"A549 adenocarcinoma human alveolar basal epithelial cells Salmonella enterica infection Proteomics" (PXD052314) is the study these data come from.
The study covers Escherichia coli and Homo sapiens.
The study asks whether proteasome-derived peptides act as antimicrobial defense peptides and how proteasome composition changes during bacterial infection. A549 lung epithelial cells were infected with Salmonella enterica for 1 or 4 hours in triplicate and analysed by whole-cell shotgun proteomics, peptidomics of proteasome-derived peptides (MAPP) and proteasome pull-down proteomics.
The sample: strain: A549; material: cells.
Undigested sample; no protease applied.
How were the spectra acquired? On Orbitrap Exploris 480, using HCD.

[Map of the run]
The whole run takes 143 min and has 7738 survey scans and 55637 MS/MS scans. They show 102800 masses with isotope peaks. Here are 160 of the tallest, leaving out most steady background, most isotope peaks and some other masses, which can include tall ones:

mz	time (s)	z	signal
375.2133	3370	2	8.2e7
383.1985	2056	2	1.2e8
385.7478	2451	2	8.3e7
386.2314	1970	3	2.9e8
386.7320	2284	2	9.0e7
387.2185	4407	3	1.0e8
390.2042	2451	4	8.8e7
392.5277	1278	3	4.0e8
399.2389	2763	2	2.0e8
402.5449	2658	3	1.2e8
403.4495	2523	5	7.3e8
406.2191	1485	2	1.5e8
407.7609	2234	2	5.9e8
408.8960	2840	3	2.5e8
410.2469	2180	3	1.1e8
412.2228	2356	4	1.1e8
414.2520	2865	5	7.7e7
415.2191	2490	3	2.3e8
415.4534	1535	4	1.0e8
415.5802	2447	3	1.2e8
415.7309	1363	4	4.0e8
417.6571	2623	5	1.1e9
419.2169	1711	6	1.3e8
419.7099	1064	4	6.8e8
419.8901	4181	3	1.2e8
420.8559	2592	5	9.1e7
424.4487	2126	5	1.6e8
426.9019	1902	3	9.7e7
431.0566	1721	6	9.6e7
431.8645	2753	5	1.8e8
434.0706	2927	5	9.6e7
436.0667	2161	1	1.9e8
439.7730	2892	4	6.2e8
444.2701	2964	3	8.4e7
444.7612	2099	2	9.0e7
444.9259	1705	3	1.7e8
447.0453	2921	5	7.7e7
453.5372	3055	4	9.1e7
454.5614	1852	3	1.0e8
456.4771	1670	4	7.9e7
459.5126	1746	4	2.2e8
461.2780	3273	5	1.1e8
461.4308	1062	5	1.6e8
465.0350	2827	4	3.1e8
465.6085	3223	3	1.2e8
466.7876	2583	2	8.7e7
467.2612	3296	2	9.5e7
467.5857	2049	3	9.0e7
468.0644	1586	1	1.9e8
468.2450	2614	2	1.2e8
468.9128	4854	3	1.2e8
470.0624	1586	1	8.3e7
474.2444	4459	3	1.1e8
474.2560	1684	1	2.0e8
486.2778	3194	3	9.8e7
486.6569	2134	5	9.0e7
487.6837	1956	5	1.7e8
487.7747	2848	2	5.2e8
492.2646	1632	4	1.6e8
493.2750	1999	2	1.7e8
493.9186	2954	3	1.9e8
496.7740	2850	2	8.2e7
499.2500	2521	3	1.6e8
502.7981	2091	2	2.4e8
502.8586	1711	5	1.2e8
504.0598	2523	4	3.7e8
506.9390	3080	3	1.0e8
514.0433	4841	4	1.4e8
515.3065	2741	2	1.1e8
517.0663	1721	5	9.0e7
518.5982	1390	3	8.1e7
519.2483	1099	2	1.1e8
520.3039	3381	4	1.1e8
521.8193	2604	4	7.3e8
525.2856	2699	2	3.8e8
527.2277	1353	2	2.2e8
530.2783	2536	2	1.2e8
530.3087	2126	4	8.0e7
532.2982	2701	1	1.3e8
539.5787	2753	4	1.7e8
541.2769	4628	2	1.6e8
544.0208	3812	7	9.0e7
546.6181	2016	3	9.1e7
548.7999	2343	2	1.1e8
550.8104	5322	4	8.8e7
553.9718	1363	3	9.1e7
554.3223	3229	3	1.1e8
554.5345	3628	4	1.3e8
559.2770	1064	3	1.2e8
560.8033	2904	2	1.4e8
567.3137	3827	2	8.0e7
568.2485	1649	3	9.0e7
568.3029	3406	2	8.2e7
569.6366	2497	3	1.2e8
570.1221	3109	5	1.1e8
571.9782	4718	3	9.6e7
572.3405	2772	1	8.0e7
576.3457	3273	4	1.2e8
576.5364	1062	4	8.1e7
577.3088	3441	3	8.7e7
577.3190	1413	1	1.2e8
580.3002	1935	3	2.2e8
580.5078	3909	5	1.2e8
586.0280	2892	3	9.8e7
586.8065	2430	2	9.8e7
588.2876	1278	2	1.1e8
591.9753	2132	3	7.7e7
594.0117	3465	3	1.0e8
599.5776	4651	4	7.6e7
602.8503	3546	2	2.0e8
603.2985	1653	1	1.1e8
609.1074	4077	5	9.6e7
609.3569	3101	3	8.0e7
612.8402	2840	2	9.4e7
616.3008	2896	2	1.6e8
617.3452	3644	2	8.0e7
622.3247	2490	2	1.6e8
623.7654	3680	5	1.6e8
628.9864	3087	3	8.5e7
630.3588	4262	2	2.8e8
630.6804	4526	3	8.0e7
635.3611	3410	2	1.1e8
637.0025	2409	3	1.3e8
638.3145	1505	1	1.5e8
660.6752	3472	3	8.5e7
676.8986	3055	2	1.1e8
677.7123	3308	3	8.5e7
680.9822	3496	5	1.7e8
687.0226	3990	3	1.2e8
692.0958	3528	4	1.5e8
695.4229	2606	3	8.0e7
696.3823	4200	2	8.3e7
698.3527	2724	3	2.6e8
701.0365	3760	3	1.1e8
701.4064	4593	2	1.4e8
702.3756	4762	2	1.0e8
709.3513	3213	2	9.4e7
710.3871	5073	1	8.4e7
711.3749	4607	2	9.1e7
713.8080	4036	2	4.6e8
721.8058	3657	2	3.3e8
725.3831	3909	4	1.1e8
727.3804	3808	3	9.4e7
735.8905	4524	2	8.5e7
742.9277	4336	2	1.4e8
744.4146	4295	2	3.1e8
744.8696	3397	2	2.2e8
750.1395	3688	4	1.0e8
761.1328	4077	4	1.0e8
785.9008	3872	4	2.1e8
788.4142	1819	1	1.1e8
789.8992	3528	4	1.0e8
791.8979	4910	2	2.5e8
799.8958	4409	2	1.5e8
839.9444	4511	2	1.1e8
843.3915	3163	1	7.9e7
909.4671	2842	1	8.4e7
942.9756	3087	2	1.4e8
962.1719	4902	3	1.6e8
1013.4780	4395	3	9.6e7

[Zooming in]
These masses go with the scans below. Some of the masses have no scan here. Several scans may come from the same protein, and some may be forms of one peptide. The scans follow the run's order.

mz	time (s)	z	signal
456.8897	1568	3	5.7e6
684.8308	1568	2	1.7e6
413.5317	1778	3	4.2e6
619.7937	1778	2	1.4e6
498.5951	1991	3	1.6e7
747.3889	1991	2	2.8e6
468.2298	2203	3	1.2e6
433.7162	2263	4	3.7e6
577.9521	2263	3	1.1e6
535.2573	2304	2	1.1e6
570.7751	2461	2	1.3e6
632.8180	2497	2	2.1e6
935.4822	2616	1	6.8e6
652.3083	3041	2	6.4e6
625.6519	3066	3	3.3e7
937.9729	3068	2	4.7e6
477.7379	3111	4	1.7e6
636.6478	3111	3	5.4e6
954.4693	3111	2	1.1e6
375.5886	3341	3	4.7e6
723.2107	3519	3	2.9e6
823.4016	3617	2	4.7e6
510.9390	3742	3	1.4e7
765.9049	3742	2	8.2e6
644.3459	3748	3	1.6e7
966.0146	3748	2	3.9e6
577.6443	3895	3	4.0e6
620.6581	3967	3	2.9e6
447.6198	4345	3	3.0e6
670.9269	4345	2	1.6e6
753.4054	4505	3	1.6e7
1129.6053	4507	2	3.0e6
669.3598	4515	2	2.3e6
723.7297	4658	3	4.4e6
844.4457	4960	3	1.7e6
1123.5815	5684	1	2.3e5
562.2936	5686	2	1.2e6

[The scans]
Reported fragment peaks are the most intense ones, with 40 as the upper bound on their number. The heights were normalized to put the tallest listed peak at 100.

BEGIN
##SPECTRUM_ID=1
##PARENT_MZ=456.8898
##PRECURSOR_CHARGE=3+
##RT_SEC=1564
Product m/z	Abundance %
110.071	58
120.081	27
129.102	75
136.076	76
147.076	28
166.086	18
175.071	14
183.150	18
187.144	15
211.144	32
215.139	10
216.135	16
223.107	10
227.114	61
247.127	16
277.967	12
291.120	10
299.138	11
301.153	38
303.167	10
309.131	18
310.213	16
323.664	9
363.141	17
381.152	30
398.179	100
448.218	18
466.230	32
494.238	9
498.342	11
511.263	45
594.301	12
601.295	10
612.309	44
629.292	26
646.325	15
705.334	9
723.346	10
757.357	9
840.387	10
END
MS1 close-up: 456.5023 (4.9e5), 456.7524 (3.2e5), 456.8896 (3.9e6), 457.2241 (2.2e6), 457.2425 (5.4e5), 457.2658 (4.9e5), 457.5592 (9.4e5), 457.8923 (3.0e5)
Fragment annotation: 227.114 = y2 +HA, 398.179 = y4 +GN, 511.263 = y5 +I, 612.309 = y6 +T, 175.071 = b2 +SS, 303.167 = b3 +K, 466.230 = b4 +Y, 629.292 = b5 +Y, 757.357 = b6 +Q, 381.152 = y4-NH3, 494.238 = y5-NH3, 594.301 = y6-H2O, 723.346 = y7-NH3, 448.218 = b4-H2O, 840.387 = b7-H2O, 147.076 = a2, 601.295 = a5, 187.144 = internal-TI-CO, 215.139 = internal-TI, 216.135 = internal-SK, 309.131 = internal-GNH, 110.071 = imm(H), 136.076 = imm(Y)
Likeliest peptide: SSKYYQTIGNHA
Est. probability: 99%

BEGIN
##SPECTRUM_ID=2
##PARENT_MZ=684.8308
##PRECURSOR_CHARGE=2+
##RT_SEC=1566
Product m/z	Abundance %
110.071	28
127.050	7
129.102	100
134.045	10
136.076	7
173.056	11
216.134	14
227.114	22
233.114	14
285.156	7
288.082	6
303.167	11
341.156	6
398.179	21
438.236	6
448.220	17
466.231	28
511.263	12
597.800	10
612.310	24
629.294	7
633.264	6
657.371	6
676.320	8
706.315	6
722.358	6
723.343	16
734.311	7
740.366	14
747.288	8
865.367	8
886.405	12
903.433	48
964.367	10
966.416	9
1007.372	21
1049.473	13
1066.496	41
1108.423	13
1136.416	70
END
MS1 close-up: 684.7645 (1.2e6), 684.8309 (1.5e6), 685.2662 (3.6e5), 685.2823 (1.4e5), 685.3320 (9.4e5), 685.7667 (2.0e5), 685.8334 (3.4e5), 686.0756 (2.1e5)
The same neutral mass as scan 1, in a different charge state and at about the same time. Recurring here: that scan's b3, b4, b5, y2, y4, y5 and y6.
Fragment annotation: 227.114 = y2 +HA, 341.156 = y3 +N, 398.179 = y4 +G, 511.263 = y5 +I, 612.310 = y6 +T, 740.366 = y7 +Q, 903.433 = y8 +Y, 1066.496 = y9 +Y, 597.800 = y10^2 +K, 303.167 = b3 +SSK, 466.231 = b4 +Y, 629.294 = b5 +Y, 722.358 = y7-H2O, 723.343 = y7-NH3, 886.405 = y8-NH3, 1049.473 = y9-NH3, 285.156 = b3-H2O, 448.220 = b4-H2O, 438.236 = a4, 676.320 = precursor-NH3^2, 216.134 = internal-SK, 110.071 = imm(H), 136.076 = imm(Y)
Likeliest peptide: SSKYYQTIGNHA
Est. probability: 99%
Likely co-fragmented peptide: GDDDTSRMEEVD, 2+, precursor 684.76. Ions: 134.045 = y1, 173.056 = b2, 233.114 = y2, 288.082 = b3, 747.288 = b7, 966.416 = y8, 1007.372 = b9, 1136.416 = b10

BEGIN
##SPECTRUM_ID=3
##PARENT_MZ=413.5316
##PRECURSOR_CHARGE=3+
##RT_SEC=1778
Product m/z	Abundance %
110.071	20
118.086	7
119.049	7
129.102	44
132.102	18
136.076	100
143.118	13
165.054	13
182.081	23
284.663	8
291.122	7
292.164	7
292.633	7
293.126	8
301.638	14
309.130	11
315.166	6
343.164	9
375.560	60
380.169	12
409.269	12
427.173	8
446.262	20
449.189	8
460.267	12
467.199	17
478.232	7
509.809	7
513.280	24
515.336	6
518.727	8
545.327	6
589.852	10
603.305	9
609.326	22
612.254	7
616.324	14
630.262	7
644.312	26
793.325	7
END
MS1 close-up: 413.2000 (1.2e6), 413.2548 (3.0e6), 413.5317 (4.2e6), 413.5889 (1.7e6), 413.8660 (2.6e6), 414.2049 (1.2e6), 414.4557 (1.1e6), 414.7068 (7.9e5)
Fragment annotation: 132.102 = y1 +L, 446.262 = y4 +KDA, 609.326 = y5 +Y, 309.130 = b3 +GNH, 380.169 = b4 +A, 467.199 = b5 +S, 630.262 = b6 +Y, 793.325 = b7 +Y, 518.727 = b9^2 +KD, 291.122 = b3-H2O, 449.189 = b5-H2O, 612.254 = b6-H2O, 292.164 = internal-YK, 315.166 = internal-KDA, 478.232 = internal-YKDA, 110.071 = imm(H), 136.076 = imm(Y)
Likeliest peptide: GNHASYYKDAL
Est. probability: 99%

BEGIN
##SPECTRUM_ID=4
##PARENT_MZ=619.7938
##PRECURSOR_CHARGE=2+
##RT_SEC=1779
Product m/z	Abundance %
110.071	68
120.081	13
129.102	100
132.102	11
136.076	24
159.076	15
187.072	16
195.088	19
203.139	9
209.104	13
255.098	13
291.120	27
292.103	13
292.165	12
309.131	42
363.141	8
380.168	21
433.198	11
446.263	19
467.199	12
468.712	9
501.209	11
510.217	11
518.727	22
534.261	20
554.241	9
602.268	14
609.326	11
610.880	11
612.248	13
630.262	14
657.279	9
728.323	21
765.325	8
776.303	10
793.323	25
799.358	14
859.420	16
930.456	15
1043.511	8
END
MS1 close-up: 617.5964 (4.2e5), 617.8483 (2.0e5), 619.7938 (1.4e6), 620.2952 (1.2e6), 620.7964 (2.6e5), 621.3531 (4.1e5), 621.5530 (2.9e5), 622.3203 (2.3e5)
Same neutral mass as scan 3, at another charge and at about the same time. Shared peaks include that scan's b4, b5, b6, b7, b9^2, y1, y4 and y5.
Fragment annotation: 132.102 = y1 +L, 203.139 = y2 +A, 446.263 = y4 +KD, 609.326 = y5 +Y, 859.420 = y7 +SY, 930.456 = y8 +A, 534.261 = y9^2 +H, 309.131 = b3 +GNH, 380.168 = b4 +A, 467.199 = b5 +S, 630.262 = b6 +Y, 793.323 = b7 +Y, 518.727 = b9^2 +KD, 554.241 = b10^2 +A, 291.120 = b3-H2O, 292.103 = b3-NH3, 363.141 = b4-NH3, 612.248 = b6-H2O, 776.303 = b7-NH3, 510.217 = b9-NH3^2, 602.268 = a6, 159.076 = internal-AS, 187.072 = internal-DA, 209.104 = internal-HA, 292.165 = internal-YK, 110.071 = imm(H), 136.076 = imm(Y)
Likeliest peptide: GNHASYYKDAL
Est. probability: 99%

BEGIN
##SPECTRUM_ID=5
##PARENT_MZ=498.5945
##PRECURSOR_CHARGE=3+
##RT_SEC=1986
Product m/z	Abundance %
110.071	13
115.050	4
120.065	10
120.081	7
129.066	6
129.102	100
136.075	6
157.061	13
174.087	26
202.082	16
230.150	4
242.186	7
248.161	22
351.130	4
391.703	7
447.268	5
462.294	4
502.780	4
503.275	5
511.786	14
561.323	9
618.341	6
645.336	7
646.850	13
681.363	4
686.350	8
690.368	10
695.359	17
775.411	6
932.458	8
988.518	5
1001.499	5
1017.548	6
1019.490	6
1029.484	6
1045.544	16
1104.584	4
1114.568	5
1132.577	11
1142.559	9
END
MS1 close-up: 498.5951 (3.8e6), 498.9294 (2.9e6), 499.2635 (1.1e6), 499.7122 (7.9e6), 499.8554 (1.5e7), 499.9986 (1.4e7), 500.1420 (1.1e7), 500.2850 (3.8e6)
Fragment annotation: 120.065 = y1 +T, 248.161 = y2 +K, 462.294 = y4 +TL, 447.268 = y7^2 +RFQ, 511.786 = y8^2 +E, 561.323 = y9^2 +V, 618.341 = y10^2 +N, 646.850 = y11^2 +G, 690.368 = y12^2 +S, 202.082 = b2 +NS, 230.150 = y2-H2O, 502.780 = y8-H2O^2, 503.275 = y8-NH3^2, 681.363 = y12-H2O^2, 174.087 = a2, 120.081 = imm(F)
Likeliest peptide: NSGNVERFQTLKT
Est. probability: 99%

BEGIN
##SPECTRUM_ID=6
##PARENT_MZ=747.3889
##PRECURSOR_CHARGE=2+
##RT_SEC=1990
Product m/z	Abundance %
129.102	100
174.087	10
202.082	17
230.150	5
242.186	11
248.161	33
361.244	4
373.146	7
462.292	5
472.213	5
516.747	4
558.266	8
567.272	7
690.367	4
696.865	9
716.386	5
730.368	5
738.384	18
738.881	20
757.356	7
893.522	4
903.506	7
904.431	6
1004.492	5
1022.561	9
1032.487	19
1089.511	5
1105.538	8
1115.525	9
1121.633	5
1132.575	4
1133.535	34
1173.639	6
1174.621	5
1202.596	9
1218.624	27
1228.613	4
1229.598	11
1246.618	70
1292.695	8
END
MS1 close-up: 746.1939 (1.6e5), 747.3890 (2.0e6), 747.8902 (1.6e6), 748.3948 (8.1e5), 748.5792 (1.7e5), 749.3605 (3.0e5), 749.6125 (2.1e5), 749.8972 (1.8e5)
The same neutral mass as scan 5, in a different charge state and at about the same time. Recurring here: that scan's b2, y2, y4 and y12^2.
Fragment annotation: 248.161 = y2 +KT, 361.244 = y3 +L, 462.292 = y4 +T, 893.522 = y7 +RFQ, 1022.561 = y8 +E, 1121.633 = y9 +V, 1292.695 = y11 +GN, 690.367 = y12^2 +S, 202.082 = b2 +NS, 373.146 = b4 +GN, 472.213 = b5 +V, 757.356 = b7 +ER, 904.431 = b8 +F, 1032.487 = b9 +Q, 516.747 = b9^2, 1133.535 = b10 +T, 567.272 = b10^2, 1246.618 = b11 +L, 230.150 = y2-H2O, 1115.525 = b10-H2O, 558.266 = b10-H2O^2, 1228.613 = b11-H2O, 1229.598 = b11-NH3, 174.087 = a2, 1004.492 = a9, 1105.538 = a10, 1218.624 = a11, 738.384 = precursor-H2O^2, 738.881 = precursor-NH3^2, 242.186 = internal-LK
Likeliest peptide: NSGNVERFQTLKT
Est. probability: 99%

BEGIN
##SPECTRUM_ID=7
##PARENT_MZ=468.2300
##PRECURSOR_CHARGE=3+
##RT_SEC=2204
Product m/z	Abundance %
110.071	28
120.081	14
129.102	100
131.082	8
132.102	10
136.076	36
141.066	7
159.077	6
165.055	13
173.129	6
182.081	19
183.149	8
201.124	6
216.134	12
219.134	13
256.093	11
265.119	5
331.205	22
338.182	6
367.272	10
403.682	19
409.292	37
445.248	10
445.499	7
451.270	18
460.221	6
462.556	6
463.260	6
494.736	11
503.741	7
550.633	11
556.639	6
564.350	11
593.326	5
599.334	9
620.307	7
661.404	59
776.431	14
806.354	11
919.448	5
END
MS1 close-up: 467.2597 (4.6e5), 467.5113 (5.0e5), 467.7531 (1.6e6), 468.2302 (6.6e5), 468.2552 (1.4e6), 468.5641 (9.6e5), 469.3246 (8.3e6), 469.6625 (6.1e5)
Fragment annotation: 182.081 = y1 +Y, 806.354 = b6, 403.682 = b6^2, 919.448 = b7 +L, 460.221 = b7^2, 503.741 = b8^2 +S, 494.736 = b8-H2O^2, 462.556 = precursor-NH3^3, 110.071 = imm(H), 120.081 = imm(F), 136.076 = imm(Y)
Likeliest peptide: HSRFYDLSSKY
Est. probability: 90%

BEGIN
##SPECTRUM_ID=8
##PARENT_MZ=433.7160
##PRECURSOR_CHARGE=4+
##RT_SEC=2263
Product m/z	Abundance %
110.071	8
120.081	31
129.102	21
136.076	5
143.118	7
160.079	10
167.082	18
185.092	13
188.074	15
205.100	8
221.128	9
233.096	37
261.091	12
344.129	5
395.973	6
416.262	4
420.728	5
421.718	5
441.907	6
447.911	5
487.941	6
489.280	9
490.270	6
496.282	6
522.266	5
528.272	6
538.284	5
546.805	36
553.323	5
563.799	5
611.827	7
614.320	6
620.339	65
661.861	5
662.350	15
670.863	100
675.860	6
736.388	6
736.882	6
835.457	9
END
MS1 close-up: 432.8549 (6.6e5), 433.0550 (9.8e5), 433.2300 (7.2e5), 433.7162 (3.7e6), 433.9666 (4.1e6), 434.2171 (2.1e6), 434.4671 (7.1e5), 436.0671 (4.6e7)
Fragment annotation: 416.262 = y3 +RQL, 553.323 = y4 +H, 835.457 = y7 +PAN, 496.282 = y8^2 +R, 546.805 = y9^2 +T, 620.339 = y10^2 +F, 670.863 = y11^2 +T, 736.388 = y12^2 +M, 261.091 = b2 +ME, 611.827 = y10-NH3^2, 661.861 = y11-H2O^2, 662.350 = y11-NH3^2, 233.096 = a2, 110.071 = imm(H), 120.081 = imm(F)
Likeliest peptide: MEMTFTRPANHRQL
Est. probability: 99%

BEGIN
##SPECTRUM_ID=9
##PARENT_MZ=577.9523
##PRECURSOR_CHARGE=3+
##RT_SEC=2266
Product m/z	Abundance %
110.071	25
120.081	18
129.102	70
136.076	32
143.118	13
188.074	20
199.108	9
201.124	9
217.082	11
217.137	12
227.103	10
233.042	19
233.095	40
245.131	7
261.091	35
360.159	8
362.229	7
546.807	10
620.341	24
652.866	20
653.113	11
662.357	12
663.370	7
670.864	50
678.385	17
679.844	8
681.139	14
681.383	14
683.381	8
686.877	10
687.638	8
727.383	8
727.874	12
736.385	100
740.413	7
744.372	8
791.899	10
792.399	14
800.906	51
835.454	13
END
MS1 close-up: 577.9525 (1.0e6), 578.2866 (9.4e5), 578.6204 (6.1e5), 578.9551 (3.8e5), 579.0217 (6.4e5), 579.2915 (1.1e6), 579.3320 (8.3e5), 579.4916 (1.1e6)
Same neutral mass as scan 8, at another charge and at about the same time. Shared peaks include that scan's b2, y7, y9^2, y10^2, y11^2 and y12^2.
Fragment annotation: 835.454 = y7, 546.807 = y9^2 +TR, 620.341 = y10^2 +F, 670.864 = y11^2 +T, 736.385 = y12^2 +M, 800.906 = y13^2 +E, 261.091 = b2 +ME, 662.357 = y11-NH3^2, 727.383 = y12-H2O^2, 727.874 = y12-NH3^2, 791.899 = y13-H2O^2, 792.399 = y13-NH3^2, 233.095 = a2, 110.071 = imm(H), 120.081 = imm(F)
Likeliest peptide: MEMTFTRPANHRQL
Est. probability: 90%

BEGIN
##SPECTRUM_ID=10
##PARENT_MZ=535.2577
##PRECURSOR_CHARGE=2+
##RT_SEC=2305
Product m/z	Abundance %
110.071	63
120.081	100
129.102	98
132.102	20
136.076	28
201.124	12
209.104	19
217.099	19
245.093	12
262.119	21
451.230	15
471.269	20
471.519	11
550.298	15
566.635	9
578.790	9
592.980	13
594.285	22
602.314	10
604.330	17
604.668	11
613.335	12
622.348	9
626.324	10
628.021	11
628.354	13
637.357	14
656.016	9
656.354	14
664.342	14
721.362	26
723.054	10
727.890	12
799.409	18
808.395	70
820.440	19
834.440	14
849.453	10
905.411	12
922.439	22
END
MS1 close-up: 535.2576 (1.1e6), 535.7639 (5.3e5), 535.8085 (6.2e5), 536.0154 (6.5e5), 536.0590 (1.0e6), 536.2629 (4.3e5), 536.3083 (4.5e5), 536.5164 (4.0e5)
Fragment annotation: 451.230 = y3 +ERF, 550.298 = y4 +V, 664.342 = y5 +N, 721.362 = y6 +G, 808.395 = y7 +S, 922.439 = y8 +N, 262.119 = b2 +FN, 905.411 = y8-NH3, 245.093 = b2-NH3, 120.081 = imm(F)
Likeliest peptide: FNSGNVERF
Est. probability: 99%

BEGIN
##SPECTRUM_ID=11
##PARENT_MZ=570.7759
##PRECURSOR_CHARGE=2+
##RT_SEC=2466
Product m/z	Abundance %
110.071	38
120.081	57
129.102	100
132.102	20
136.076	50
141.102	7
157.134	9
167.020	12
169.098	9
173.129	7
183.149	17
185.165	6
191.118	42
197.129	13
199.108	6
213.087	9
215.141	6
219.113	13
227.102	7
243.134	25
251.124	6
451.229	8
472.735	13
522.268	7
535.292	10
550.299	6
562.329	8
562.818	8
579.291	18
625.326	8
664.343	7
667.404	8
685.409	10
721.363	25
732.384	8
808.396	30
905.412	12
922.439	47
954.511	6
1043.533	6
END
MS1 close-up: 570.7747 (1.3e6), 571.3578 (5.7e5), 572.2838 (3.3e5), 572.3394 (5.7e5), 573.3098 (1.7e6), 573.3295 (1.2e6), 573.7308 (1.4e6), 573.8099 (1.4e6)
Relative to scan 10, this peptide measures about 71.04 Da heavier. The peaks in common include scan 10's y3, y4, y5, y6, y7 and y8.
Fragment annotation: 451.229 = y3 +ERF, 550.299 = y4 +V, 664.343 = y5 +N, 721.363 = y6 +G, 808.396 = y7 +S, 922.439 = y8 +N, 219.113 = b2 +AF, 905.412 = y8-NH3, 191.118 = a2, 120.081 = imm(F)
Likeliest peptide: AFNSGNVERF
Est. probability: 99%

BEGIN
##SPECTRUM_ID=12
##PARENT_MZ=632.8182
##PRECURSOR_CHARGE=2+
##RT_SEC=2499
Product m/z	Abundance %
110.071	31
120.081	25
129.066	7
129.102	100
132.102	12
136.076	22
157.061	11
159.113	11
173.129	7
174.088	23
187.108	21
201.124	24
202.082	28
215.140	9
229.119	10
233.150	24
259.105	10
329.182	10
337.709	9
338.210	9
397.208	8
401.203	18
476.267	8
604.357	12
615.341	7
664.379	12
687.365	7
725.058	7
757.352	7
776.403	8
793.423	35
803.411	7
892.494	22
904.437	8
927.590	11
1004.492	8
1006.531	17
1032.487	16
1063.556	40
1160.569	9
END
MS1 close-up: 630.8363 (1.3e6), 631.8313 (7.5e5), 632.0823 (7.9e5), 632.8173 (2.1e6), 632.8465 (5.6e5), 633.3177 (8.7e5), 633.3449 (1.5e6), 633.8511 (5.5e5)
Against scan 6, the neutral mass is about 229.14 Da lighter. The peaks in common include that scan's b2, b8 and b9. Shifted by that mass: scan 6's y3 to 132.102 (y1 here), y4 to 233.150 (y2 here), y7 to 664.379 (y5 here), y8 to 793.423 (y6 here), y9 to 892.494 (y7 here).
Fragment annotation: 132.102 = y1 +L, 233.150 = y2 +T, 664.379 = y5 +RFQ, 793.423 = y6 +E, 892.494 = y7 +V, 1006.531 = y8 +N, 1063.556 = y9 +G, 202.082 = b2 +NS, 259.105 = b3 +G, 904.437 = b8, 1032.487 = b9 +Q, 215.140 = y2-H2O, 174.088 = a2, 1004.492 = a9, 201.124 = internal-VE-CO, 229.119 = internal-VE, 120.081 = imm(F)
Likeliest peptide: NSGNVERFQTL
Est. probability: 99%

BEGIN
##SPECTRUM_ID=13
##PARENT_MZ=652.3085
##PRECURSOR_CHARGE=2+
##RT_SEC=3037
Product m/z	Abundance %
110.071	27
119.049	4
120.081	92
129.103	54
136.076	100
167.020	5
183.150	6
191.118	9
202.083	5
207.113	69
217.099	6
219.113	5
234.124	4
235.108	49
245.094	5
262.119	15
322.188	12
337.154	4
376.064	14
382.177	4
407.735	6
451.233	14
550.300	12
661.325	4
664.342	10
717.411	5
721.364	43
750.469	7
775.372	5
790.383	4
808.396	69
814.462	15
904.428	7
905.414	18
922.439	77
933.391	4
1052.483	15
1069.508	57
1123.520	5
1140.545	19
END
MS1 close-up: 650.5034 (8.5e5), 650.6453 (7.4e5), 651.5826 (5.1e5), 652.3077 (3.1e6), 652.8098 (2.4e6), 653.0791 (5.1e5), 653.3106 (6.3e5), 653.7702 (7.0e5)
Relative to scan 11, this peptide measures about 163.07 Da heavier. The peaks in common include scan 11's y3, y4, y5, y6, y7 and y8. Shifted by that mass: that scan's b2 to 382.177 (b3 here).
Fragment annotation: 322.188 = y2 +RF, 451.233 = y3 +E, 550.300 = y4 +V, 664.342 = y5 +N, 721.364 = y6 +G, 808.396 = y7 +S, 922.439 = y8 +N, 1069.508 = y9 +F, 1140.545 = y10 +A, 235.108 = b2 +YA, 382.177 = b3 +F, 790.383 = y7-H2O, 904.428 = y8-H2O, 905.414 = y8-NH3, 1052.483 = y9-NH3, 1123.520 = y10-NH3, 217.099 = b2-H2O, 207.113 = a2, 191.118 = internal-AF-CO, 202.083 = internal-NS, 219.113 = internal-AF, 234.124 = internal-FN-CO, 262.119 = internal-FN, 120.081 = imm(F), 136.076 = imm(Y)
Likeliest peptide: YAFNSGNVERF
Est. probability: 99%

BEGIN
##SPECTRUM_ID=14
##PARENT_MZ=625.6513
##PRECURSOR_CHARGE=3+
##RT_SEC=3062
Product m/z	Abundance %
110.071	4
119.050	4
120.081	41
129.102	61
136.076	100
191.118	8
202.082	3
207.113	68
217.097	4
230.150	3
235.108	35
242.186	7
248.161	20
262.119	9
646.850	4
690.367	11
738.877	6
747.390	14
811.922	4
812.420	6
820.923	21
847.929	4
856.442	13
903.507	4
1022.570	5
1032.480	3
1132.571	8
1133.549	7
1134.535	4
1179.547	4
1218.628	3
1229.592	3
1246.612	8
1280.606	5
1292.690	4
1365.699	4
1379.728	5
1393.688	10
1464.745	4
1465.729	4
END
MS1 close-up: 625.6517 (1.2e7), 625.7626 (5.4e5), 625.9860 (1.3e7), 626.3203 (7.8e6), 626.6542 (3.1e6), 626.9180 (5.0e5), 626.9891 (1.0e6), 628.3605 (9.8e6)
Compared with scan 6, the neutral mass is about 381.17 Da heavier. Recurring here: scan 6's y2, y8, y11 and y12^2.
Fragment annotation: 248.161 = y2 +KT, 1022.570 = y8, 1292.690 = y11 +GNV, 646.850 = y11^2, 1379.728 = y12 +S, 690.367 = y12^2, 747.390 = y13^2 +N, 820.923 = y14^2 +F, 856.442 = y15^2 +A, 235.108 = b2 +YA, 230.150 = y2-H2O, 738.877 = y13-NH3^2, 811.922 = y14-H2O^2, 847.929 = y15-NH3^2, 217.097 = b2-H2O, 207.113 = a2, 202.082 = internal-NS, 242.186 = internal-LK, 262.119 = internal-FN, 120.081 = imm(F), 136.076 = imm(Y), 812.420 = y14-H2O^2+i
Likeliest peptide: YAFNSGNVERFQTLKT
Est. probability: 90%

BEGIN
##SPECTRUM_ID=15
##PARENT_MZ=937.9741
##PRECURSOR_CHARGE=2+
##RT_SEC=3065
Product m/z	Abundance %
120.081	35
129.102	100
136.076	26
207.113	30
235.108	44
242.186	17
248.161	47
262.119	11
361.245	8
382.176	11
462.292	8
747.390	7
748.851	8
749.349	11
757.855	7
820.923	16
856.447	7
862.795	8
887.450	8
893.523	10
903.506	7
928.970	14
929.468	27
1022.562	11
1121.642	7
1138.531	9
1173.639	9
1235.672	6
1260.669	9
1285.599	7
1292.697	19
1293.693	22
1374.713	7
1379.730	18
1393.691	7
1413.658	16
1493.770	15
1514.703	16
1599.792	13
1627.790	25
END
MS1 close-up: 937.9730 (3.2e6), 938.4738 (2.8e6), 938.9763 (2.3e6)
The same neutral mass as scan 14, in a different charge state and at about the same time. The peaks in common include that scan's b2, y2, y8, y11, y12, y13^2, y14^2 and y15^2.
Fragment annotation: 248.161 = y2 +KT, 361.245 = y3 +L, 462.292 = y4 +T, 893.523 = y7 +RFQ, 1022.562 = y8 +E, 1121.642 = y9 +V, 1235.672 = y10 +N, 1292.697 = y11 +G, 1379.730 = y12 +S, 1493.770 = y13 +N, 747.390 = y13^2, 820.923 = y14^2 +F, 856.447 = y15^2 +A, 235.108 = b2 +YA, 382.176 = b3 +F, 1138.531 = b10, 1285.599 = b11 +F, 1413.658 = b12 +Q, 1514.703 = b13 +T, 757.855 = b13^2, 1627.790 = b14 +L, 748.851 = b13-H2O^2, 749.349 = b13-NH3^2, 207.113 = a2, 1599.792 = a14, 928.970 = precursor-H2O^2, 929.468 = precursor-NH3^2, 242.186 = internal-LK, 262.119 = internal-FN, 120.081 = imm(F), 136.076 = imm(Y), 1293.693 = y11+i
Likeliest peptide: YAFNSGNVERFQTLKT
Est. probability: 99%

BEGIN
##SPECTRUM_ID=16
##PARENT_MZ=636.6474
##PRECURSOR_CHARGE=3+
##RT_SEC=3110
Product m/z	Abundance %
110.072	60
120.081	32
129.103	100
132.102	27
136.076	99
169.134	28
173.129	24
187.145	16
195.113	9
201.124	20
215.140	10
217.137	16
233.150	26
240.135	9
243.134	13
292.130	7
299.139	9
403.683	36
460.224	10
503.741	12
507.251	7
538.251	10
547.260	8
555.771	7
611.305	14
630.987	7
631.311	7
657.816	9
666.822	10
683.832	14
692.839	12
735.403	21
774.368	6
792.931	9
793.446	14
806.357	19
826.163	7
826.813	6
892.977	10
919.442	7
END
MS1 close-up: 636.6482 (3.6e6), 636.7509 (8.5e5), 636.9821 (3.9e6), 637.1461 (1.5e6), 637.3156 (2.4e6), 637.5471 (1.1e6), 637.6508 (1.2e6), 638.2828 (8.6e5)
Against scan 7, the neutral mass is about 505.25 Da heavier. The peaks in common include scan 7's b6, b6^2, b7, b7^2 and b8^2.
Fragment annotation: 132.102 = y1 +I, 233.150 = y2 +T, 806.357 = b6, 403.683 = b6^2, 919.442 = b7 +L, 460.224 = b7^2, 503.741 = b8^2 +S, 547.260 = b9^2 +S, 611.305 = b10^2 +K, 692.839 = b11^2 +Y, 774.368 = b12^2 +Y, 215.140 = y2-H2O, 507.251 = y4-NH3, 538.251 = b9-H2O^2, 683.832 = b11-H2O^2, 173.129 = internal-LS-CO, 201.124 = internal-LS, 292.130 = internal-YQ, 110.072 = imm(H), 120.081 = imm(F), 136.076 = imm(Y)
Likeliest peptide: HSRFYDLSSKYYQTI
Est. probability: 99%

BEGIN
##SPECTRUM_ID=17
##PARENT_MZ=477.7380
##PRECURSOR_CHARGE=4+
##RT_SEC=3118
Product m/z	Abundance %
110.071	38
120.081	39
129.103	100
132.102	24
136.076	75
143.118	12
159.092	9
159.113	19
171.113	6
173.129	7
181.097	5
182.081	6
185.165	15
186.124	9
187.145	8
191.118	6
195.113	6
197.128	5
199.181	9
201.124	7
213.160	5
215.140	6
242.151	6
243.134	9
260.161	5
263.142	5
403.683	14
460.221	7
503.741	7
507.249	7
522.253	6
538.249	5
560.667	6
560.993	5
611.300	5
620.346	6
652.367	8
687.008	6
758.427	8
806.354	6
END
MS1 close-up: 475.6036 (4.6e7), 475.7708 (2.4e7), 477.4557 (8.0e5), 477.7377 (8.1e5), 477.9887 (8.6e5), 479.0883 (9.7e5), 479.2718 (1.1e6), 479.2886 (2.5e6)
The same neutral mass as scan 16, at another charge and at about the same time. Shared peaks include that scan's b6, b6^2, b7^2, b8^2, b10^2 and y1.
Fragment annotation: 132.102 = y1 +I, 806.354 = b6, 403.683 = b6^2, 460.221 = b7^2 +L, 503.741 = b8^2 +S, 611.300 = b10^2 +SK, 215.140 = y2-H2O, 507.249 = y4-NH3, 538.249 = b9-H2O^2, 173.129 = internal-LS-CO, 201.124 = internal-LS, 110.071 = imm(H), 120.081 = imm(F), 136.076 = imm(Y)
Likeliest peptide: HSRFYDLSSKYYQTI
Est. probability: 90%

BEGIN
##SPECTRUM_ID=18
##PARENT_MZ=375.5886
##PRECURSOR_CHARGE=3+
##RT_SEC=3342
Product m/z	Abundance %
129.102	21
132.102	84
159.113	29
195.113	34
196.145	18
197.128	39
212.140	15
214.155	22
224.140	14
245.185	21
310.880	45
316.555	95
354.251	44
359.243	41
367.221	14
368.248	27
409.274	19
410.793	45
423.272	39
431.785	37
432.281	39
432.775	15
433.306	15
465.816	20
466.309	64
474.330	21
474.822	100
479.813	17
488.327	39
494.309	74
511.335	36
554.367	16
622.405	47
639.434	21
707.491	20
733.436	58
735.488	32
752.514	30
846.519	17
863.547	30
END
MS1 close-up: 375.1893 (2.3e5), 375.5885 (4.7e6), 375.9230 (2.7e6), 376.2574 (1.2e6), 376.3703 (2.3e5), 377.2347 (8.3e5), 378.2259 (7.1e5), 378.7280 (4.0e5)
Fragment annotation: 132.102 = y1 +L, 245.185 = y2 +L, 511.335 = b4, 639.434 = b5 +K, 752.514 = b6 +I, 224.140 = b2-H2O, 494.309 = b4-NH3, 622.405 = b5-NH3, 735.488 = b6-NH3, 368.248 = b6-NH3^2, 863.547 = b7-NH3, 431.785 = b7-H2O^2, 432.281 = b7-NH3^2, 488.327 = b8-H2O^2, 214.155 = a2
Likeliest peptide: QLLRKIQLL
Est. probability: 99%

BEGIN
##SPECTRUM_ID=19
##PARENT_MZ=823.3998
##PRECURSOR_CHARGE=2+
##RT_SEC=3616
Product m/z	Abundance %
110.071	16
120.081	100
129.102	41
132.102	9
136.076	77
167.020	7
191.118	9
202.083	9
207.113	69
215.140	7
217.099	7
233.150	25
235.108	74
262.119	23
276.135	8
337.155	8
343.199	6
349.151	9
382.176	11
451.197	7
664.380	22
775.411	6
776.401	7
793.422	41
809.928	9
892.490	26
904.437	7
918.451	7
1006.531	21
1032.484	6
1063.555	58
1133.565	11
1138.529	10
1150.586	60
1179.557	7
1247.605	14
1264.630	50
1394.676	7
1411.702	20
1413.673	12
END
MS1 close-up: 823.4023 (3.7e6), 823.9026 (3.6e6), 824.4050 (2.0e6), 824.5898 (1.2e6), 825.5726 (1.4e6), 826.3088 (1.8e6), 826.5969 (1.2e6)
Against scan 14, the neutral mass is about 229.15 Da lighter. Recurring here: scan 14's b2. Shifted by that mass: scan 14's y8 to 793.422 (y6 here), y11 to 1063.555 (y9 here), y12 to 1150.586 (y10 here).
Fragment annotation: 132.102 = y1 +L, 233.150 = y2 +T, 664.380 = y5 +RFQ, 793.422 = y6 +E, 892.490 = y7 +V, 1006.531 = y8 +N, 1063.555 = y9 +G, 1150.586 = y10 +S, 1264.630 = y11 +N, 1411.702 = y12 +F, 235.108 = b2 +YA, 382.176 = b3 +F, 1138.529 = b10, 215.140 = y2-H2O, 343.199 = y3-H2O, 775.411 = y6-H2O, 776.401 = y6-NH3, 1133.565 = y10-NH3, 1247.605 = y11-NH3, 1394.676 = y12-NH3, 217.099 = b2-H2O, 207.113 = a2, 202.083 = internal-NS, 262.119 = internal-FN, 276.135 = internal-FQ, 349.151 = internal-FNS, 120.081 = imm(F), 136.076 = imm(Y)
Likeliest peptide: YAFNSGNVERFQTL
Est. probability: 99%

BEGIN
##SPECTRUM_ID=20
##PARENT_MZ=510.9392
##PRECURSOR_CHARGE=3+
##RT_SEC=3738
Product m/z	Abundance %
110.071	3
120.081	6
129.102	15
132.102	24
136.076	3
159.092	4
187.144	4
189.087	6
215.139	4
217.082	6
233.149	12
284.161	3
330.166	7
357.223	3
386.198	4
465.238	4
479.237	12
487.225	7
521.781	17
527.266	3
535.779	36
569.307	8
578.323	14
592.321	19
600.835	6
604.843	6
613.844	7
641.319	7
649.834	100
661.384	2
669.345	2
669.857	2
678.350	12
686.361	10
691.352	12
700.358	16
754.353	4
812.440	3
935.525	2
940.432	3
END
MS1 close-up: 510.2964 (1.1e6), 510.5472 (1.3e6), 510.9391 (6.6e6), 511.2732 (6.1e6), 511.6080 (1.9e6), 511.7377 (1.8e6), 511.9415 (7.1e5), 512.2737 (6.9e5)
Fragment annotation: 132.102 = y1 +L, 233.149 = y2 +T, 487.225 = b4, 386.198 = b6^2 +RQ, 479.237 = b7^2 +W, 535.779 = b8^2 +L, 592.321 = b9^2 +I, 649.834 = b10^2 +D, 700.358 = b11^2 +T, 215.139 = y2-H2O, 330.166 = y3-H2O, 754.353 = b6-NH3, 940.432 = b7-NH3, 527.266 = b8-NH3^2, 641.319 = b10-NH3^2, 691.352 = b11-H2O^2, 189.087 = internal-TD-CO, 217.082 = internal-TD, 159.092 = imm(W)
Likeliest peptide: RNTDRQWLIDTL
Est. probability: 99%

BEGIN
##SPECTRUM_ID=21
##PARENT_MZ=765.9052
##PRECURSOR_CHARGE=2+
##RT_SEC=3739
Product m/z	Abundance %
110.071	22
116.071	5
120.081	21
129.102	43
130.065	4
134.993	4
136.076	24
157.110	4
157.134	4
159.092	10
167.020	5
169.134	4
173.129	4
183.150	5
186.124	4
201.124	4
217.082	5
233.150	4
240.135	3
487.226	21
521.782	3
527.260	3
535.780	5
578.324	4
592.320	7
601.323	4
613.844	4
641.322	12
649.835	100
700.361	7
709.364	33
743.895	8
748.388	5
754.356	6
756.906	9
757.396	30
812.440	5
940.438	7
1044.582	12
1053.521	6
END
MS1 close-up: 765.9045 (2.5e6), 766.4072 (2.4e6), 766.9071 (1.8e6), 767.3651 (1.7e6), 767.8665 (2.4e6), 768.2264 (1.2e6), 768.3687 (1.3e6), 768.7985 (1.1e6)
The same neutral mass as scan 20, in a different charge state and at about the same time. Recurring here: scan 20's b4, b8^2, b9^2, b10^2, b11^2 and y2.
Fragment annotation: 233.150 = y2 +TL, 1044.582 = y8, 487.226 = b4, 535.780 = b8^2, 592.320 = b9^2 +I, 649.835 = b10^2 +D, 700.361 = b11^2 +T, 754.356 = b6-NH3, 940.438 = b7-NH3, 1053.521 = b8-NH3, 527.260 = b8-NH3^2, 641.322 = b10-NH3^2, 756.906 = precursor-H2O^2, 757.396 = precursor-NH3^2, 217.082 = internal-TD, 159.092 = imm(W)
Likeliest peptide: RNTDRQWLIDTL
Est. probability: 90%

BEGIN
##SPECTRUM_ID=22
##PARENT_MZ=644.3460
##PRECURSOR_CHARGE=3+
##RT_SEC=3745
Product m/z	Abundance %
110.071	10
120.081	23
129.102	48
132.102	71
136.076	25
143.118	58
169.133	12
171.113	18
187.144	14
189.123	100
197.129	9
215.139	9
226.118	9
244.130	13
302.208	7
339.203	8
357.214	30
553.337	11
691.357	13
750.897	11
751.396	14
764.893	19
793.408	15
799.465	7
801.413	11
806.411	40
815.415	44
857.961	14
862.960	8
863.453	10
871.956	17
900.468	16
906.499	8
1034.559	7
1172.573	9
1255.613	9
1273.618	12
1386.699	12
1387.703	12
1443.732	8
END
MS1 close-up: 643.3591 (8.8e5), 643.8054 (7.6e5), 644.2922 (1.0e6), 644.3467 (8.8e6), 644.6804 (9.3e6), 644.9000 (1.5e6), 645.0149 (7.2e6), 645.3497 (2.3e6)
Fragment annotation: 132.102 = y1 +L, 189.123 = y2 +G, 302.208 = y3 +L, 906.499 = y8, 1034.559 = y9 +Q, 244.130 = b2 +KD, 357.214 = b3 +L, 553.337 = b5 +PV, 691.357 = b12^2, 764.893 = b13^2 +F, 815.415 = b14^2 +T, 871.956 = b15^2 +L, 900.468 = b16^2 +G, 171.113 = y2-H2O, 226.118 = b2-H2O, 339.203 = b3-H2O, 751.396 = b7-H2O, 806.411 = b14-H2O^2, 862.960 = b15-H2O^2, 863.453 = b15-NH3^2, 169.133 = internal-PV-CO, 187.144 = internal-TL-CO, 197.129 = internal-PV, 215.139 = internal-TL, 120.081 = imm(F)
Likeliest peptide: KDLPVSEQQERAFTLGL
Est. probability: 99%

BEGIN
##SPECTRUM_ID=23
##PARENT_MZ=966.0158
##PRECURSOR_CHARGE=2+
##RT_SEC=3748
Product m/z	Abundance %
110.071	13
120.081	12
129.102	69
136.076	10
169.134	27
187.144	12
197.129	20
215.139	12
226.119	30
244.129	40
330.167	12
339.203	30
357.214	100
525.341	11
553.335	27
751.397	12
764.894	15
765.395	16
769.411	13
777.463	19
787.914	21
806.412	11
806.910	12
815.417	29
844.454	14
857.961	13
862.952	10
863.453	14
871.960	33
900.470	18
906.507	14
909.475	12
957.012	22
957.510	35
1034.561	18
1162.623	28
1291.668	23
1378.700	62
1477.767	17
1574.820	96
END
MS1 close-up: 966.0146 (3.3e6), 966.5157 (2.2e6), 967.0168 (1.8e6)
The same neutral mass as scan 22, at another charge and at about the same time. Shared peaks include that scan's b3, b5, b13^2, b14^2, b15^2, b16^2, y8 and y9.
Fragment annotation: 777.463 = y7, 906.507 = y8 +E, 1034.561 = y9 +Q, 1162.623 = y10 +Q, 1291.668 = y11 +E, 1378.700 = y12 +S, 1477.767 = y13 +V, 1574.820 = y14 +P, 787.914 = y14^2, 844.454 = y15^2 +L, 244.129 = b2 +KD, 357.214 = b3 +L, 553.335 = b5 +PV, 769.411 = b7 +SE, 764.894 = b13^2, 815.417 = b14^2 +T, 871.960 = b15^2 +L, 900.470 = b16^2 +G, 226.119 = b2-H2O, 339.203 = b3-H2O, 751.397 = b7-H2O, 806.412 = b14-H2O^2, 806.910 = b14-NH3^2, 862.952 = b15-H2O^2, 863.453 = b15-NH3^2, 525.341 = a5, 957.012 = precursor-H2O^2, 957.510 = precursor-NH3^2, 169.134 = internal-PV-CO, 187.144 = internal-TL-CO, 197.129 = internal-PV, 215.139 = internal-TL, 120.081 = imm(F), 765.395 = b13^2+i
Likeliest peptide: KDLPVSEQQERAFTLGL
Est. probability: 99%

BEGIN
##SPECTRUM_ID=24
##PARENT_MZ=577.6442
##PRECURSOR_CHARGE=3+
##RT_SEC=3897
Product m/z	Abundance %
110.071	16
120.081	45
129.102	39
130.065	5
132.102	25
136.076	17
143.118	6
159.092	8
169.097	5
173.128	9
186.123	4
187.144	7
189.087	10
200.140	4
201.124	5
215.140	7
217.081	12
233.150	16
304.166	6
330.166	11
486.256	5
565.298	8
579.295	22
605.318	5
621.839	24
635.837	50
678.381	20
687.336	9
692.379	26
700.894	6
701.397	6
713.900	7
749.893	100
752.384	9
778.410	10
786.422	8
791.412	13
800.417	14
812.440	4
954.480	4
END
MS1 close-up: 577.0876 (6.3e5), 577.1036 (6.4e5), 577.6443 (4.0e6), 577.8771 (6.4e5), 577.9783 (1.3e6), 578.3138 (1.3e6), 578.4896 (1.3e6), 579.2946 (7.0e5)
Against scan 21, the neutral mass is about 200.11 Da heavier. The peaks in common include that scan's y2. Shifted by that mass, divided by the ion's charge: scan 21's b4 to 687.336 (b6 here), b8^2 to 635.837 (b10^2 here), b9^2 to 692.379 (b11^2 here), b10^2 to 749.893 (b12^2 here), b11^2 to 800.417 (b13^2 here).
Fragment annotation: 132.102 = y1 +L, 233.150 = y2 +T, 201.124 = b2 +SL, 687.336 = b6, 486.256 = b8^2 +RQ, 579.295 = b9^2 +W, 635.837 = b10^2 +L, 692.379 = b11^2 +I, 749.893 = b12^2 +D, 800.417 = b13^2 +T, 215.140 = y2-H2O, 330.166 = y3-H2O, 954.480 = b8-NH3, 791.412 = b13-H2O^2, 173.128 = a2, 189.087 = internal-TD-CO, 217.081 = internal-TD, 159.092 = imm(W)
Likeliest peptide: SLRNTDRQWLIDTL
Est. probability: 99%

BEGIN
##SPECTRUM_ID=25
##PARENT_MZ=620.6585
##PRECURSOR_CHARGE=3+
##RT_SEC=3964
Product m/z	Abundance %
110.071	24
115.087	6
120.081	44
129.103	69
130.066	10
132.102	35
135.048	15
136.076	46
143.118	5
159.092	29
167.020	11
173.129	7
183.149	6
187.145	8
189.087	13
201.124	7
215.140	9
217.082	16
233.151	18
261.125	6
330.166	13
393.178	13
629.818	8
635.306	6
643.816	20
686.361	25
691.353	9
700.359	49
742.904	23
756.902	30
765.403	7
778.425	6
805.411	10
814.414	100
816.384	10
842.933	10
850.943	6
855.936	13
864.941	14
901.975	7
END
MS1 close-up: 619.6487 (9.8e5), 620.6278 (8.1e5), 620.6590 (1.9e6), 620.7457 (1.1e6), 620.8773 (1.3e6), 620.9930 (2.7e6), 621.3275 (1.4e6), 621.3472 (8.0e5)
Compared with scan 24, this peptide measures about 129.04 Da heavier. The peaks in common include that scan's y1 and y2. Moved by the same mass, divided by the ion's charge: that scan's b2 to 330.166 (b3 here), b6 to 816.384 (b7 here), b9^2 to 643.816 (b10^2 here), b10^2 to 700.359 (b11^2 here), b11^2 to 756.902 (b12^2 here).
Fragment annotation: 132.102 = y1 +L, 233.151 = y2 +T, 217.082 = b2 +ES, 330.166 = b3 +L, 816.384 = b7, 643.816 = b10^2 +RQW, 700.359 = b11^2 +L, 756.902 = b12^2 +I, 814.414 = b13^2 +D, 864.941 = b14^2 +T, 215.140 = y2-H2O, 635.306 = b10-NH3^2, 691.353 = b11-H2O^2, 805.411 = b13-H2O^2, 855.936 = b14-H2O^2, 189.087 = a2, 173.129 = internal-SL-CO, 201.124 = internal-SL, 159.092 = imm(W)
Likeliest peptide: ESLRNTDRQWLIDTL
Est. probability: 99%

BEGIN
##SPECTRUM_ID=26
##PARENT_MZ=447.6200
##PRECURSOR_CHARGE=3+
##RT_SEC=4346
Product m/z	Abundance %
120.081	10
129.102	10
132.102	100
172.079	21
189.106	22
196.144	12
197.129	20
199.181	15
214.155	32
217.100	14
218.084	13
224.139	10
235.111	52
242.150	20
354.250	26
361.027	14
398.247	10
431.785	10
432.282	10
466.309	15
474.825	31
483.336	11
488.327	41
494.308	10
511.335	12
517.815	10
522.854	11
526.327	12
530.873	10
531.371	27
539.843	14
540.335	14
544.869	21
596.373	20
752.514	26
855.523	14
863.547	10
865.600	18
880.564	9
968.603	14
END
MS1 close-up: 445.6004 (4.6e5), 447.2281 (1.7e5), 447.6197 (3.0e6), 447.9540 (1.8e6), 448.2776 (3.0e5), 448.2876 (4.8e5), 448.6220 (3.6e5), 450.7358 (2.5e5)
Relative to scan 18, the neutral mass is about 216.09 Da heavier. The peaks in common include scan 18's b4, b6 and y1.
Fragment annotation: 132.102 = y1 +L, 235.111 = y2 +C, 242.150 = b2 +QL, 511.335 = b4 +LR, 752.514 = b6 +KI, 217.100 = y2-H2O, 224.139 = b2-H2O, 494.308 = b4-NH3, 863.547 = b7-NH3, 431.785 = b7-H2O^2, 488.327 = b8-H2O^2, 544.869 = b9-H2O^2, 596.373 = b10-H2O^2, 214.155 = a2
Likeliest peptide: QLLRKIQLLCL
Est. probability: 99%

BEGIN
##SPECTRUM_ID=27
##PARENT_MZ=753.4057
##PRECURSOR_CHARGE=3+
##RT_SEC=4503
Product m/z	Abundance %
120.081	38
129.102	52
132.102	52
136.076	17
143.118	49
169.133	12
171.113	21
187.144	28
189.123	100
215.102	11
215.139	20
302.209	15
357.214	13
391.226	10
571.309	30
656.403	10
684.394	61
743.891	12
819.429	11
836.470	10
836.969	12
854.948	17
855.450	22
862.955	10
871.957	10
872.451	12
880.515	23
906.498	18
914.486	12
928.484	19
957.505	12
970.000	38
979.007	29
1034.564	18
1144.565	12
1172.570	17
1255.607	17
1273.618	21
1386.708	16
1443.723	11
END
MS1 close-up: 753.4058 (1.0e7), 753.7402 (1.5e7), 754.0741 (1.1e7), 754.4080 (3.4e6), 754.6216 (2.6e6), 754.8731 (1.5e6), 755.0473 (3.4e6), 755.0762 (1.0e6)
Against scan 23, this peptide measures about 327.18 Da heavier. Shared peaks include scan 23's y8 and y9. Moved by the same mass, divided by the ion's charge: that scan's b2 to 571.309 (b5 here), b3 to 684.394 (b6 here), b5 to 880.515 (b8 here), b13^2 to 928.484 (b16^2 here), b14^2 to 979.007 (b17^2 here).
Fragment annotation: 132.102 = y1 +L, 189.123 = y2 +G, 302.209 = y3 +L, 906.498 = y8, 1034.564 = y9 +Q, 215.102 = b2 +VD, 571.309 = b5 +IKD, 684.394 = b6 +L, 391.226 = b7^2 +P, 880.515 = b8 +V, 819.429 = b14^2, 854.948 = b15^2 +A, 928.484 = b16^2 +F, 979.007 = b17^2 +T, 171.113 = y2-H2O, 957.505 = y17-NH3^2, 970.000 = b17-H2O^2, 187.144 = internal-TL-CO, 215.139 = internal-TL, 357.214 = internal-DIK, 120.081 = imm(F), 855.450 = b15^2+i
Likeliest peptide: VDIKDLPVSEQQERAFTLGL
Est. probability: 99%

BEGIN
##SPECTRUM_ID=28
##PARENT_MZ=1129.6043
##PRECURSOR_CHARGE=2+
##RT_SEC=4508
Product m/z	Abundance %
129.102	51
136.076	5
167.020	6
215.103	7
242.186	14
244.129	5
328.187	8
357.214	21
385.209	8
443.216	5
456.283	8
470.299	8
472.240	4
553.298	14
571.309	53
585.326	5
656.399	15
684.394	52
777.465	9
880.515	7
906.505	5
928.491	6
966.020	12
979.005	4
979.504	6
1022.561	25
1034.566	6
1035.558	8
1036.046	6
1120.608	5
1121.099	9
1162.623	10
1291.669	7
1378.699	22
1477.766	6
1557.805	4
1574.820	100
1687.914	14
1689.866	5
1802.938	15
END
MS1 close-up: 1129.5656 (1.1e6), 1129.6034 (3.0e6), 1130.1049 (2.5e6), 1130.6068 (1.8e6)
The same neutral mass as scan 27, in a different charge state and at about the same time. The peaks in common include scan 27's b2, b5, b6, b8, b16^2, b17^2, y8 and y9.
Fragment annotation: 777.465 = y7, 906.505 = y8 +E, 1034.566 = y9 +Q, 1162.623 = y10 +Q, 1291.669 = y11 +E, 1378.699 = y12 +S, 1477.766 = y13 +V, 1574.820 = y14 +P, 1687.914 = y15 +L, 1802.938 = y16 +D, 966.020 = y17^2 +K, 1022.561 = y18^2 +I, 215.103 = b2 +VD, 328.187 = b3 +I, 456.283 = b4 +K, 571.309 = b5 +D, 684.394 = b6 +L, 880.515 = b8 +PV, 928.491 = b16^2, 979.005 = b17^2 +T, 1035.558 = b18^2 +L, 1557.805 = y14-NH3, 553.298 = b5-H2O, 656.399 = a6, 1120.608 = precursor-H2O^2, 1121.099 = precursor-NH3^2, 242.186 = internal-IK, 244.129 = internal-KD, 357.214 = internal-DIK, 470.299 = internal-IKDL, 472.240 = internal-DIKD, 979.504 = b17^2+i
Likeliest peptide: VDIKDLPVSEQQERAFTLGL
Est. probability: 99%

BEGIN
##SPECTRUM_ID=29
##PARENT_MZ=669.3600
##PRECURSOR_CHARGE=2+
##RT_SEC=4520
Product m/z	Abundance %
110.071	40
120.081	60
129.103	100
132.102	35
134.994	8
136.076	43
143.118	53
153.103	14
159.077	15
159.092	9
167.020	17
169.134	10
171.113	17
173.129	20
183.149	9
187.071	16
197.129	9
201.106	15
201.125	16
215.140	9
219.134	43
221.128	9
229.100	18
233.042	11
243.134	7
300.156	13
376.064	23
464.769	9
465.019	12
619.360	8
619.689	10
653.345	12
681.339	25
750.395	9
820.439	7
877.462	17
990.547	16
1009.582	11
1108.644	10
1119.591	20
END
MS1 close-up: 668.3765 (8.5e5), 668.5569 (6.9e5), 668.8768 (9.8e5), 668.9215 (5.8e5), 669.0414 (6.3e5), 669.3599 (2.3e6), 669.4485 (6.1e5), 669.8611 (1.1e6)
Fragment annotation: 132.102 = y1 +L, 219.134 = y2 +S, 187.071 = b2 +GE, 300.156 = b3 +L, 681.339 = b6 +LMH, 877.462 = b8 +PV, 990.547 = b9 +L, 1119.591 = b10 +E, 201.125 = y2-H2O, 159.077 = a2, 653.345 = a6, 110.071 = imm(H)
Likeliest peptide: GELLMHPVLESL
Est. probability: 99%

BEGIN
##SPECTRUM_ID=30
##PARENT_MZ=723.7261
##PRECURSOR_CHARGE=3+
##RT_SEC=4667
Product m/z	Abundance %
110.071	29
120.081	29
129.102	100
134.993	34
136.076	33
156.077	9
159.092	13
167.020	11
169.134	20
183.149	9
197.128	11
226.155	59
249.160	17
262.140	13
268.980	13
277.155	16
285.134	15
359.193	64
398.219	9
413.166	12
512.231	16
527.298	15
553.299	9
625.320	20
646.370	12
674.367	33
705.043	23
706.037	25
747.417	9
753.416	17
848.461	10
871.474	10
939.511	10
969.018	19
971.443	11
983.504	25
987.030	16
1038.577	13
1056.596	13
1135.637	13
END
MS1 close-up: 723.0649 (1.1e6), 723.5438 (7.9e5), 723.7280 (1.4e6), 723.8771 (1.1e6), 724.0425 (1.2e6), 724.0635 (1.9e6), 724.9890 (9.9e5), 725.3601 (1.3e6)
Fragment annotation: 987.030 = y16^2, 197.128 = b2 +PV, 969.018 = b16^2, 169.134 = a2, 159.092 = imm(W)
Likeliest peptide: PVLESLRNTDRQWLIDTL
Est. probability: 25%
Likely co-fragmented peptide: YLIHFPVSVKPGEEVIPKD, 3+, precursor 723.07. Ions: 262.140 = y2, 277.155 = b2, 359.193 = y3, 527.298 = b4, 674.367 = b5, 983.504 = y9

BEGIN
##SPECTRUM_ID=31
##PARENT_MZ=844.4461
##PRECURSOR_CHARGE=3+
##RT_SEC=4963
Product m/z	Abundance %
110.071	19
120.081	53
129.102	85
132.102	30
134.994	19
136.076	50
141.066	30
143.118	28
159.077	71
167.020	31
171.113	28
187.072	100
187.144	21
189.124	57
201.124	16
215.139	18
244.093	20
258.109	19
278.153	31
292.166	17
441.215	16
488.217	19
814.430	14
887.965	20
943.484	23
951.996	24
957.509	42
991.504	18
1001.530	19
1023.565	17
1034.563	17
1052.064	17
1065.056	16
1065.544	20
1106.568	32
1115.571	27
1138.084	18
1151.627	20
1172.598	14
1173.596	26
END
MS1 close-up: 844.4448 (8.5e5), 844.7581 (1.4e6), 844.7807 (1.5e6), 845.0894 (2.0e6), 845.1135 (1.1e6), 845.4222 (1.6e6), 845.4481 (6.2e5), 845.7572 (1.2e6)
Relative to scan 27, this peptide measures about 273.12 Da heavier. Shared peaks include scan 27's y1, y2 and y9. Shifted by that mass, divided by the ion's charge: that scan's b2 to 488.217 (b5 here), b6 to 957.509 (b9 here), b15^2 to 991.504 (b18^2 here), b17^2 to 1115.571 (b20^2 here).
Fragment annotation: 132.102 = y1 +L, 189.124 = y2 +G, 1034.563 = y9, 171.113 = b2 +LG, 488.217 = b5 +CVD, 957.509 = b9, 991.504 = b18^2, 1115.571 = b20^2 +FT, 1172.598 = y21-NH3^2, 1106.568 = b20-H2O^2, 143.118 = a2, 120.081 = imm(F)
Likeliest peptide: LGCVDIKDLPVSEQQERAFTLGL
Est. probability: 90%

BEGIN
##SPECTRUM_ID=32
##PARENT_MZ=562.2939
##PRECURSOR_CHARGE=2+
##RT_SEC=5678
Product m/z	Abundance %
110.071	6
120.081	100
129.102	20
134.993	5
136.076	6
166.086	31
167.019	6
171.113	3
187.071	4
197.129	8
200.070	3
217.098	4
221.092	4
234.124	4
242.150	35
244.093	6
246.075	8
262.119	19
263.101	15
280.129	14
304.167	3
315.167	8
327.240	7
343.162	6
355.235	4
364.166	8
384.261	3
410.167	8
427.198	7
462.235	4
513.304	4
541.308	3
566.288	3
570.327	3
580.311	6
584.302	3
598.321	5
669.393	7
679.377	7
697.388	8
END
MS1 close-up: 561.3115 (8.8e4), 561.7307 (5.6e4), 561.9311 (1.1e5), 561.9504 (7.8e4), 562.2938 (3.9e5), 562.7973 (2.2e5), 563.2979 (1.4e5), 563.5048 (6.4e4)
Fragment annotation: 166.086 = y1 +F, 280.129 = y2 +N, 427.198 = y3 +F, 242.150 = b3 +AGL, 355.235 = b4 +L, 598.321 = b7 +GEG, 697.388 = b8 +V, 262.119 = y2-H2O, 263.101 = y2-NH3, 410.167 = y3-NH3, 580.311 = b7-H2O, 679.377 = b8-H2O, 327.240 = a4, 570.327 = a7, 669.393 = a8, 171.113 = internal-GL, 187.071 = internal-GE, 244.093 = internal-GEG, 304.167 = internal-GVF, 343.162 = internal-GEGV, 120.081 = imm(F)
Likeliest peptide: AGLLGEGVFNF
Est. probability: 99%

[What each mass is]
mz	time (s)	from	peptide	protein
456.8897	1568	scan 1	SSKYYQTIGNHA	PSMD13
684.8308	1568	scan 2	SSKYYQTIGNHA	PSMD13
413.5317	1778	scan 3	GNHASYYKDAL	PSMD13
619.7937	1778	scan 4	GNHASYYKDAL	PSMD13
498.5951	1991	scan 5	NSGNVERFQTLKT	PSMD13
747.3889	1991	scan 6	NSGNVERFQTLKT	PSMD13
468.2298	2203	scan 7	HSRFYDLSSKY	PSMD13
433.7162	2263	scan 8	MEMTFTRPANHRQL	PSMD13
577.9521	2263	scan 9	MEMTFTRPANHRQL	PSMD13
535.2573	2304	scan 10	FNSGNVERF	PSMD13
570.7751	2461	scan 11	AFNSGNVERF	PSMD13
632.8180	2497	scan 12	NSGNVERFQTL	PSMD13
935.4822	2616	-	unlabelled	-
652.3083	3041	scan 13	YAFNSGNVERF	PSMD13
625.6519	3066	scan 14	YAFNSGNVERFQTLKT	PSMD13
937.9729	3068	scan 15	YAFNSGNVERFQTLKT	PSMD13
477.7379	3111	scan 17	HSRFYDLSSKYYQTI	PSMD13
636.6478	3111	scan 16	HSRFYDLSSKYYQTI	PSMD13
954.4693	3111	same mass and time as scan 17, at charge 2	HSRFYDLSSKYYQTI	PSMD13
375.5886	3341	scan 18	QLLRKIQLL	PSMD13
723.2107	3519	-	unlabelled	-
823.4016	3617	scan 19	YAFNSGNVERFQTL	PSMD13
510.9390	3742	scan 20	RNTDRQWLIDTL	PSMD13
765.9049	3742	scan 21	RNTDRQWLIDTL	PSMD13
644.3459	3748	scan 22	KDLPVSEQQERAFTLGL	PSMD13
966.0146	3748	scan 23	KDLPVSEQQERAFTLGL	PSMD13
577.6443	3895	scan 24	SLRNTDRQWLIDTL	PSMD13
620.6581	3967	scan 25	ESLRNTDRQWLIDTL	PSMD13
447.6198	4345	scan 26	QLLRKIQLLCL	PSMD13
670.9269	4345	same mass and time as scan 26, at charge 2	QLLRKIQLLCL	PSMD13
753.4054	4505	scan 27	VDIKDLPVSEQQERAFTLGL	PSMD13
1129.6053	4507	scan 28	VDIKDLPVSEQQERAFTLGL	PSMD13
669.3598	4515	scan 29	GELLMHPVLESL	PSMD13
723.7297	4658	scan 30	PVLESLRNTDRQWLIDTL (only a guess)	PSMD13, if the peptide is right
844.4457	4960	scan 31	LGCVDIKDLPVSEQQERAFTLGL	PSMD13
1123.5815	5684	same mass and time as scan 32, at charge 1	AGLLGEGVFNF	PSMD13
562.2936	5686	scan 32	AGLLGEGVFNF	PSMD13

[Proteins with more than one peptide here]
- Scans 1, 2, 3, 4, 5, 6, 7, 8, 9, 10, 11, 12, 13, 14, 15, 16, 17, 18, 19, 20, 21, 22, 23, 24, 25, 26, 27, 28, 29, 31 and 32: 22 peptides of 26S proteasome non-ATPase regulatory subunit 13 (PSMD13, Q9UNM6). These scans cover residues 152-177, 180-253 and 267-291 of its 376 residues. Scan 30 may belong here too.